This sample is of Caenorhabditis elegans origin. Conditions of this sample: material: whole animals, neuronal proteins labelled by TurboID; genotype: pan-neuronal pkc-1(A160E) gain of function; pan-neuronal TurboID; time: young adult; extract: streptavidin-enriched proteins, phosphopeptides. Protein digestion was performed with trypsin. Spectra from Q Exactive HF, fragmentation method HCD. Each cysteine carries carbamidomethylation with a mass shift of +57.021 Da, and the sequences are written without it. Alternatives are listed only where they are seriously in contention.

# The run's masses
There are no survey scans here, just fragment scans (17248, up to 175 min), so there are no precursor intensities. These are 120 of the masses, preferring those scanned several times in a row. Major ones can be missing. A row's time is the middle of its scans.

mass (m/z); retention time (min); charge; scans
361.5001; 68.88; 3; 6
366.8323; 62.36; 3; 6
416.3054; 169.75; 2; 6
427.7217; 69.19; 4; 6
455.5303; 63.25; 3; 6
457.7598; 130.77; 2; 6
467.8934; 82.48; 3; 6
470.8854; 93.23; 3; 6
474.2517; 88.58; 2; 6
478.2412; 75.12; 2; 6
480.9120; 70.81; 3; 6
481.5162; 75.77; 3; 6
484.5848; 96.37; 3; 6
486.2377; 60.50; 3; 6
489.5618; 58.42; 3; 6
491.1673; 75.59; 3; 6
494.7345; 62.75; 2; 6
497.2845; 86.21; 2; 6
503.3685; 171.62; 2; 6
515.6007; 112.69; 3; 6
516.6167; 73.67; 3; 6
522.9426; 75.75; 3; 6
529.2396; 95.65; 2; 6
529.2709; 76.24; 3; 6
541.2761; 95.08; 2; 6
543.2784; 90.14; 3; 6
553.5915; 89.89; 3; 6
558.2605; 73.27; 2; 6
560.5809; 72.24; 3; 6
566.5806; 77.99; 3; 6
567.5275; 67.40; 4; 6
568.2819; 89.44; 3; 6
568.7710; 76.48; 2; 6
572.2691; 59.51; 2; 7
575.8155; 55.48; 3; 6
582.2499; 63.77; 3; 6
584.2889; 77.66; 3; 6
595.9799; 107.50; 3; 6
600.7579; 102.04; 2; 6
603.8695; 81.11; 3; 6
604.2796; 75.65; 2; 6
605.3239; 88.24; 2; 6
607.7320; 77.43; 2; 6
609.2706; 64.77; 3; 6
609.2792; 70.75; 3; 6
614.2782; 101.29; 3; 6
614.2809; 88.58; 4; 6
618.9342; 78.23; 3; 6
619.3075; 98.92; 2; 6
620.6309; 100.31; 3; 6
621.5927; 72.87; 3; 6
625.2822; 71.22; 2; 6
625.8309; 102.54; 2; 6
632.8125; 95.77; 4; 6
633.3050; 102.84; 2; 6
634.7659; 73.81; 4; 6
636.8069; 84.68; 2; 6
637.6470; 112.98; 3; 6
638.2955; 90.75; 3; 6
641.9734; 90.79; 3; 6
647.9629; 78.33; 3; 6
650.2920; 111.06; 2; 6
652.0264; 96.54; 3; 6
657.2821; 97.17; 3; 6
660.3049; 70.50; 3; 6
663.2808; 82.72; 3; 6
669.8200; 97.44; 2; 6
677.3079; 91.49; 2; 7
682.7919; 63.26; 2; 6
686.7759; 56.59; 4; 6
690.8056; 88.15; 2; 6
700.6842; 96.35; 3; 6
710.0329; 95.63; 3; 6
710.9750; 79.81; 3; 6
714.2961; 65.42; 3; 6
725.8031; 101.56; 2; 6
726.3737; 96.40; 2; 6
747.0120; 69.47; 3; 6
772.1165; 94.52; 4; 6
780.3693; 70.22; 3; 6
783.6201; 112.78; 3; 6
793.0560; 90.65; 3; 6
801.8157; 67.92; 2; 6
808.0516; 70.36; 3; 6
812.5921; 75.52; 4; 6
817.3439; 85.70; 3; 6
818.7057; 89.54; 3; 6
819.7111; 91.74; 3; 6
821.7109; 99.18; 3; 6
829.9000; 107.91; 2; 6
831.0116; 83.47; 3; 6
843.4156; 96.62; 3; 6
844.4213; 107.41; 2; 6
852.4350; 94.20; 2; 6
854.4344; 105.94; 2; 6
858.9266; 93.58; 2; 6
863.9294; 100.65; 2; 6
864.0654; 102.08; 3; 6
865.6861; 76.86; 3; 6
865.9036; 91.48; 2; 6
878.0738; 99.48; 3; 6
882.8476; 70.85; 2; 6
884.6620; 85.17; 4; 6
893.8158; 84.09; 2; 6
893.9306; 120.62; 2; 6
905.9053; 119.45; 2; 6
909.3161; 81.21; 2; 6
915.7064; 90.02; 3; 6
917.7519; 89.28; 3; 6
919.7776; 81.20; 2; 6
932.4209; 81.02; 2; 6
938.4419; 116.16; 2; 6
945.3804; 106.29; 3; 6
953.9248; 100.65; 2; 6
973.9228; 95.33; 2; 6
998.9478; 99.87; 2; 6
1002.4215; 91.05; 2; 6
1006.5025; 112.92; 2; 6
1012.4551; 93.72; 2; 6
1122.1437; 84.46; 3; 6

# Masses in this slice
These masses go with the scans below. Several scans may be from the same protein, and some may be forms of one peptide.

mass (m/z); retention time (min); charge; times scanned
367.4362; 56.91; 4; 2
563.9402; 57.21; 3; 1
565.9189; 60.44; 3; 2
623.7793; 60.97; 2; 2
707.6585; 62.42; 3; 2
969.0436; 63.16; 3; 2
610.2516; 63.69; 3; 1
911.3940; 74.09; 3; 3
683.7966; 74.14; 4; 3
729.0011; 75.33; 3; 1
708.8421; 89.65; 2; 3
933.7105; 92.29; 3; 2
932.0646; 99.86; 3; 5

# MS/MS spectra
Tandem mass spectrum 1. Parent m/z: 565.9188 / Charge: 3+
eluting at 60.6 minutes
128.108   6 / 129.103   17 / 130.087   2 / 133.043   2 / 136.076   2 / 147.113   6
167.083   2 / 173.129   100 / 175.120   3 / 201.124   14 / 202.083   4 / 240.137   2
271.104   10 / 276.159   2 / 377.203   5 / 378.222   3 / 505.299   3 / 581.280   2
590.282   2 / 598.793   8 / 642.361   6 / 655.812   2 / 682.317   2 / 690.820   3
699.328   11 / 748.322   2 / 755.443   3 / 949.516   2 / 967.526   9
Putative peptide: SISNS[+79.9663]CPDLHKTEK (98%)
Protein: Ricin B-type lectin domain-containing protein (vps-13d, A0A2K5ATR5)
Matched peaks: [(129.10, "y1-H2O"), (130.09, "y1-NH3"), (133.04, "C(cam) immonium"), (147.11, "y1"), (173.13, "a2"), (201.12, "b2"), (202.08, "int SN"), (276.16, "y2"), (377.20, "y3"), (378.22, "y6 2+"), (505.30, "y4"), (598.79, "y10-H3PO4 2+"), (642.36, "y5"), (655.81, "y11-H3PO4 2+"), (699.33, "y12-H3PO4 2+"), (748.32, "y12 2+"), (755.44, "y6"), (949.52, "y8-H2O"), (967.53, "y8")]

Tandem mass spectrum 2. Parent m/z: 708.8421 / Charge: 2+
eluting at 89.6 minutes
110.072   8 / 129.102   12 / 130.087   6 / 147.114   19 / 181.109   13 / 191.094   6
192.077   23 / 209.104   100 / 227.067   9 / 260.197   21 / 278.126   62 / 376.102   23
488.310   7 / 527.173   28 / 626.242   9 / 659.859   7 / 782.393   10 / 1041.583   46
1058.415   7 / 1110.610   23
Putative peptide: AHS[+79.9663]PEIDVEVIK (99%)
Protein: MATH domain-containing protein (CELE_F30F8.5, A5JYV7)
Matched peaks: [(110.07, "H immonium"), (129.10, "y1-H2O"), (130.09, "y1-NH3"), (147.11, "y1"), (181.11, "a2"), (191.09, "b2-H2O"), (209.10, "b2"), (260.20, "y2"), (278.13, "b3-H3PO4"), (376.10, "b3"), (488.31, "y4"), (659.86, "precursor-H3PO4 2+"), (1041.58, "y9"), (1058.42, "b9"), (1110.61, "y10-H3PO4")]

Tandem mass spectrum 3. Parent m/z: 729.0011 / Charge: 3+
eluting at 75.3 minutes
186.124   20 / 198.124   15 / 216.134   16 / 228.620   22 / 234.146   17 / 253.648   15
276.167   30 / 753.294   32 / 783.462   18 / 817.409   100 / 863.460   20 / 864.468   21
Putative peptide: KS[+79.9663]TGGGANPFGDAKPVDTETR (40%); else KST[+79.9663]GGGANPFGDAKPVDTETR (20%)
The peaks do not settle the modification site.
Protein: RRM domain-containing protein (CELE_H05C05.1, H2L0A8), if the peptide is right
Matched peaks (first sequence): [(198.12, "b2-H3PO4"), (276.17, "y2"), (753.29, "b8"), (817.41, "y7")]

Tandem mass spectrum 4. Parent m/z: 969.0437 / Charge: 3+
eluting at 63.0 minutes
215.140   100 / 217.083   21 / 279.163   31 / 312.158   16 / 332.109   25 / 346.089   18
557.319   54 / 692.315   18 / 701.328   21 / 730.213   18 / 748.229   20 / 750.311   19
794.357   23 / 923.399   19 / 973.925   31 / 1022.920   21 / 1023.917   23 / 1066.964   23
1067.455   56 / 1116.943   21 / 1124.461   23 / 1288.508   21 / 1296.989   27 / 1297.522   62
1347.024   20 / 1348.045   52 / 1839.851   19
Putative peptide: ITDDDDGETEEADGGETTENSS[+79.9663]PERR (80%)
Protein: RRM domain-containing protein (CELE_H05C05.1, H2L0A8), if the peptide is right
Matched peaks: [(215.14, "b2"), (217.08, "int TD"), (279.16, "y4 2+"), (312.16, "b3-H2O"), (332.11, "int TDD"), (346.09, "int DDD"), (557.32, "y4"), (701.33, "y13-H3PO4 2+"), (750.31, "y13 2+"), (794.36, "y15-H3PO4 2+"), (923.40, "y17-H3PO4 2+"), (973.93, "y18-H3PO4 2+"), (1022.92, "y18 2+"), (1066.96, "y20-H3PO4 2+"), (1124.46, "y21-H3PO4 2+")]

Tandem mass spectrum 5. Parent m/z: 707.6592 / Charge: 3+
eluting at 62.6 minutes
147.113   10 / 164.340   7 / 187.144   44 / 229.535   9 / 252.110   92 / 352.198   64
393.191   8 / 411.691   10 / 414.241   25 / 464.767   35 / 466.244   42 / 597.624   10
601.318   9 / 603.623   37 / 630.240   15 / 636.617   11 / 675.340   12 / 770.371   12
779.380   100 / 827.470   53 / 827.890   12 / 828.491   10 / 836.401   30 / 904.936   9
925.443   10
Putative peptide: TIHNPGSDASDTPTSRGS[+79.9663]IK (40%); else TIHNPGSDASDTPTS[+79.9663]RGSIK (30%); else TIHNPGSDASDTPT[+79.9663]SRGSIK (20%)
The peaks do not settle the modification site.
Protein: MAP kinase-activating death domain protein (aex-3, O02626)
Matched peaks (first sequence): [(147.11, "y1"), (187.14, "a2"), (252.11, "int HN"), (352.20, "b3"), (411.69, "b8 2+"), (414.24, "y8-H3PO4 2+"), (464.77, "y9-H3PO4 2+"), (466.24, "b4"), (601.32, "y12-H3PO4 2+"), (779.38, "y16-H3PO4 2+"), (827.47, "y8-H3PO4"), (836.40, "y17-H3PO4 2+"), (904.94, "y18-H3PO4 2+")]

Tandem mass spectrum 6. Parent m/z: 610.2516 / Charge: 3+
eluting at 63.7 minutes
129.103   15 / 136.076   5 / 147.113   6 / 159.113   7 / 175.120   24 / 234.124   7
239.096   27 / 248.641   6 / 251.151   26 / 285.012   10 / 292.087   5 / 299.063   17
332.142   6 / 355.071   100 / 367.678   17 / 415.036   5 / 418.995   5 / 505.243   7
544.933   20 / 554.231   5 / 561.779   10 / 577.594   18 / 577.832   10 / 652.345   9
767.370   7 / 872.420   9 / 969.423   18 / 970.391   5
Putative peptide: unidentified

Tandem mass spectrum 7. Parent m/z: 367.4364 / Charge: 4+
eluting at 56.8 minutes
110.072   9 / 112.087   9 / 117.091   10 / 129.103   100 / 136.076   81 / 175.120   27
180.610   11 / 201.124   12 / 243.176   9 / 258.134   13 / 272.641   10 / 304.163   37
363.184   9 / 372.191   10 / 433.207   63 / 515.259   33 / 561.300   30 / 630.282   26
Putative peptide: no peptide assigned

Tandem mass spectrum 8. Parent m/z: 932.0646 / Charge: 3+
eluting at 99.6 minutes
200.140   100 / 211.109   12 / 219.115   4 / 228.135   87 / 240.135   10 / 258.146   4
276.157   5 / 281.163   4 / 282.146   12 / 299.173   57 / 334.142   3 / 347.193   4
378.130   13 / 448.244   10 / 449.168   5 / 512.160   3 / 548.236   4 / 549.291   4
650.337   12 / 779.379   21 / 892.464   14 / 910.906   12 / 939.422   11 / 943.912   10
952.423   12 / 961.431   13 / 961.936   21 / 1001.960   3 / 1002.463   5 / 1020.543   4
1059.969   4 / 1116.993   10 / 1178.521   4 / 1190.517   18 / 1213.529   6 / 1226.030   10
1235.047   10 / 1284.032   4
Putative peptide: NLAFDDVTS[+79.9663]DEDDEQKIETTTAEK (90%); else NLAFDDVT[+79.9663]SDEDDEQKIETTTAEK (5%)
The peaks do not settle the modification site.
Protein: Snurportin-1 (CELE_F23F1.5, O17066)
Matched peaks (first sequence): [(200.14, "a2"), (211.11, "b2-NH3"), (219.12, "int AF"), (228.14, "b2"), (258.15, "y2-H2O"), (276.16, "y2"), (281.16, "b3-H2O"), (282.15, "b3-NH3"), (299.17, "b3"), (334.14, "int AFD"), (347.19, "y3"), (378.13, "int FDD"), (448.24, "y4"), (449.17, "int AFDD"), (549.29, "y5"), (650.34, "y6"), (779.38, "y7"), (892.46, "y8"), (910.91, "y16-H3PO4 2+"), (961.43, "y17-H3PO4 2+"), (961.94, "y17-H3PO4 2+ isotope"), (1059.97, "y18 2+"), (1235.05, "y22-H3PO4 2+"), (1284.03, "y22 2+")]

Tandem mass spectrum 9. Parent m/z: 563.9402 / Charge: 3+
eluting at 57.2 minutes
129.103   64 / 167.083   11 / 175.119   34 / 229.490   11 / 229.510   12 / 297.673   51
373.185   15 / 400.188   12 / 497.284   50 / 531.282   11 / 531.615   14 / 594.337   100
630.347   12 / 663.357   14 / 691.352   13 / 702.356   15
Putative peptide: RTDSNKNLS[+79.9663]PPPQR (90%)
Protein: MATH domain-containing protein (CELE_F30F8.5, A5JYV7)
Matched peaks: [(175.12, "y1"), (297.67, "y5 2+"), (373.19, "b3"), (400.19, "b7-NH3 2+"), (497.28, "y4"), (531.28, "precursor-H3PO4 3+"), (531.62, "precursor-H3PO4 3+ isotope"), (594.34, "y5"), (663.36, "y6-H3PO4"), (702.36, "b6")]

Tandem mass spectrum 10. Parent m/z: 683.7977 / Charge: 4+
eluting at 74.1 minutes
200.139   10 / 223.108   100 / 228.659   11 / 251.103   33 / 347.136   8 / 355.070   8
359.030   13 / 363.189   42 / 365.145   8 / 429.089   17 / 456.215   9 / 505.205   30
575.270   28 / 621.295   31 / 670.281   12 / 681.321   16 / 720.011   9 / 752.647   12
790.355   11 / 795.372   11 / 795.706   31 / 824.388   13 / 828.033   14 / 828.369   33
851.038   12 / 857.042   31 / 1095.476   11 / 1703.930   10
Putative peptide: YSNLDDRTELGEPTDQRS[+79.9663]PDSEK (80%); else YSNLDDRTELGEPT[+79.9663]DQRSPDSEK (10%)
The peaks do not settle the modification site.
Protein: Putative transporter svop-1 (svop-1, P30638)
Matched peaks (first sequence): [(223.11, "a2"), (251.10, "b2"), (347.14, "b3-H2O"), (363.19, "y3"), (365.15, "b3"), (505.21, "y8-NH3 2+"), (575.27, "y5"), (621.30, "y11-H3PO4 2+"), (670.28, "y11 2+"), (828.03, "y21 3+"), (828.37, "y21 3+ isotope"), (857.04, "y22 3+")]

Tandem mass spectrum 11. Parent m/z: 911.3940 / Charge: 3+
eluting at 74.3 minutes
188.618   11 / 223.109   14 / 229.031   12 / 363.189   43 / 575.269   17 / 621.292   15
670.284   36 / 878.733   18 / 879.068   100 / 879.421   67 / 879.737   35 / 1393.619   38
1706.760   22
Putative peptide: YSNLDDRTELGEPTDQRS[+79.9663]PDSEK (55%); else YSNLDDRTELGEPT[+79.9663]DQRSPDSEK (5%)
The peaks do not settle the modification site.
Protein: Putative transporter svop-1 (svop-1, P30638), if the peptide is right
Matched peaks (first sequence): [(223.11, "a2"), (363.19, "y3"), (575.27, "y5"), (621.29, "y11-H3PO4 2+"), (670.28, "y11 2+"), (878.73, "precursor-H3PO4 3+"), (1393.62, "b12"), (1706.76, "b15")]

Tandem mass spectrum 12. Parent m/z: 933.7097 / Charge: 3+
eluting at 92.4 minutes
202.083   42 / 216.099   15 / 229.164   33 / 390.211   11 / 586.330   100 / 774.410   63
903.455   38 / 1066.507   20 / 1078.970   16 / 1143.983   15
Putative peptide: SNSQGAFS[+79.9663]FDHGSDSEYESTPVSQR (30%); else SNSQGAFSFDHGSDS[+79.9663]EYESTPVSQR (25%); else SNSQGAFSFDHGS[+79.9663]DSEYESTPVSQR (25%)
The peaks do not settle the modification site.
Protein: MAP kinase-activating death domain protein (aex-3, O02626)
Matched peaks (first sequence): [(202.08, "b2"), (216.10, "int SQ"), (390.21, "y3"), (586.33, "y5"), (774.41, "y7"), (903.46, "y8"), (1066.51, "y9"), (1078.97, "y19-H3PO4 2+")]

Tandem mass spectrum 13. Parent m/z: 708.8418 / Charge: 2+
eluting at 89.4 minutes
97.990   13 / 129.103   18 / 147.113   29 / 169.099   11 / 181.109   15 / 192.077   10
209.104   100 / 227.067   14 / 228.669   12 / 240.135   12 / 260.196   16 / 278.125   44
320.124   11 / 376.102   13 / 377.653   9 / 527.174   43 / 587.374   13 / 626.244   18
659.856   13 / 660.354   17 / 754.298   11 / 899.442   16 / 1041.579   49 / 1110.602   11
The same precursor as scan 2 and at about the same time. Shared peaks include that scan's b2, b3, y1, y2 and y9.
Putative peptide: AHS[+79.9663]PEIDVEVIK (90%)
Protein: MATH domain-containing protein (CELE_F30F8.5, A5JYV7)
Matched peaks: [(129.10, "y1-H2O"), (147.11, "y1"), (181.11, "a2"), (209.10, "b2"), (260.20, "y2"), (278.13, "b3-H3PO4"), (376.10, "b3"), (587.37, "y5"), (659.86, "precursor-H3PO4 2+"), (660.35, "precursor-H3PO4 2+ isotope"), (1041.58, "y9"), (1110.60, "y10-H3PO4")]

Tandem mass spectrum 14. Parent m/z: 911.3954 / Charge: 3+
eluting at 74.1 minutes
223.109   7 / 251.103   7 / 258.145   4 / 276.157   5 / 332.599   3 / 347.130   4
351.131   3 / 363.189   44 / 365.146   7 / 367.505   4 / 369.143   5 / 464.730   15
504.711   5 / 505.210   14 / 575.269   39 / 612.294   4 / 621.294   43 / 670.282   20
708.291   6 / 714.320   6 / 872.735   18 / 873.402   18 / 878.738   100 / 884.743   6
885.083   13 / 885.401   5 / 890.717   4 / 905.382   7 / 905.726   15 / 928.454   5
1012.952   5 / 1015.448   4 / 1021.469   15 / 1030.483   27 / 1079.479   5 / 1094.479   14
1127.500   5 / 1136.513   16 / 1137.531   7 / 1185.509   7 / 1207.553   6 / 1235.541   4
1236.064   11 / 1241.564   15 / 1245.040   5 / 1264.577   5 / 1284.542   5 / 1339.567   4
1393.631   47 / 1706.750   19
Putative peptide: YSNLDDRTELGEPTDQRS[+79.9663]PDSEK (99%)
Protein: Putative transporter svop-1 (svop-1, P30638)
Matched peaks: [(223.11, "a2"), (251.10, "b2"), (258.15, "y2-H2O"), (276.16, "y2"), (347.13, "b3-H2O"), (363.19, "y3"), (365.15, "b3"), (464.73, "y8-H3PO4 2+"), (504.71, "y8-H2O 2+"), (505.21, "y8-NH3 2+"), (575.27, "y5"), (621.29, "y11-H3PO4 2+"), (670.28, "y11 2+"), (708.29, "b6"), (714.32, "y13-H3PO4 2+"), (878.74, "precursor-H3PO4 3+"), (905.38, "precursor-H2O 3+"), (905.73, "precursor-NH3 3+"), (928.45, "y8-H3PO4"), (1012.95, "y17 2+"), (1021.47, "y18-H3PO4 2+"), (1030.48, "b18-H3PO4 2+"), (1079.48, "b18 2+"), (1094.48, "b9"), (1136.51, "b20-H3PO4 2+"), (1185.51, "b20 2+"), (1207.55, "b10"), (1236.06, "y22-H3PO4 2+"), (1241.56, "y21 2+"), (1264.58, "b11"), (1284.54, "b22-H2O 2+"), (1339.57, "y11"), (1393.63, "b12"), (1706.75, "b15")]

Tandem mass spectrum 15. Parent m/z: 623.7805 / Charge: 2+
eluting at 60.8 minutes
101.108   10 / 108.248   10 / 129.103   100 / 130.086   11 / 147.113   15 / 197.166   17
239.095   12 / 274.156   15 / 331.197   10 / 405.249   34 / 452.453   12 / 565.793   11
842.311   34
Putative peptide: KYIPCSS[+79.9663]PSK (70%); else KYIPCS[+79.9663]SPSK (20%)
The peaks do not settle the modification site.
Protein: HAP1 N-terminal domain-containing protein (trak-1, P91503)
Matched peaks (first sequence): [(101.11, "a1"), (129.10, "y1-H2O"), (130.09, "y1-NH3"), (147.11, "y1"), (274.16, "b2-H2O"), (331.20, "y3"), (405.25, "b3"), (842.31, "y7")]

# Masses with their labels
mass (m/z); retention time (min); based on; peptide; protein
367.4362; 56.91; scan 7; unknown; -
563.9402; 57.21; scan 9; RTDSNKNLS[+79.9663]PPPQR; MATH domain-containing protein (A5JYV7)
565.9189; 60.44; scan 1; SISNS[+79.9663]CPDLHKTEK; vps-13d
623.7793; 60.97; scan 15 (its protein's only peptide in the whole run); KYIPCSS[+79.9663]PSK (site uncertain); trak-1 (rests on one peptide)
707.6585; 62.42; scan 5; TIHNPGSDASDTPTSRGS[+79.9663]IK (site uncertain); aex-3
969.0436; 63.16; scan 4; ITDDDDGETEEADGGETTENSS[+79.9663]PERR (uncertain); RRM domain-containing protein (H2L0A8), if the peptide is right
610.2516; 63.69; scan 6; unknown; -
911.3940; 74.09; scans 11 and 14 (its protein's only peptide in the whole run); YSNLDDRTELGEPTDQRS[+79.9663]PDSEK; svop-1 (rests on one peptide)
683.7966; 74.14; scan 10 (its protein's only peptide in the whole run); YSNLDDRTELGEPTDQRS[+79.9663]PDSEK (site uncertain); svop-1 (rests on one peptide)
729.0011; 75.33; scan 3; KS[+79.9663]TGGGANPFGDAKPVDTETR (only a guess); RRM domain-containing protein (H2L0A8), if the peptide is right
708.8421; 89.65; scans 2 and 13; AHS[+79.9663]PEIDVEVIK; MATH domain-containing protein (A5JYV7)
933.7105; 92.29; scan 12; SNSQGAFS[+79.9663]FDHGSDSEYESTPVSQR (site uncertain); aex-3
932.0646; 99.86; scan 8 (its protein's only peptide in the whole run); NLAFDDVTS[+79.9663]DEDDEQKIETTTAEK (site uncertain); Snurportin-1 (O17066) (rests on one peptide)

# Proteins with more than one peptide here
- Scans 2, 9 and 13: 2 peptides of MATH domain-containing protein (CELE_F30F8.5, A5JYV7). These scans cover residues 23-34 and 61-74 of its 271 residues.
- Scans 5 and 12: 2 peptides of MAP kinase-activating death domain protein (aex-3, O02626). These scans cover residues 647-671 and 674-693 of its 1409 residues.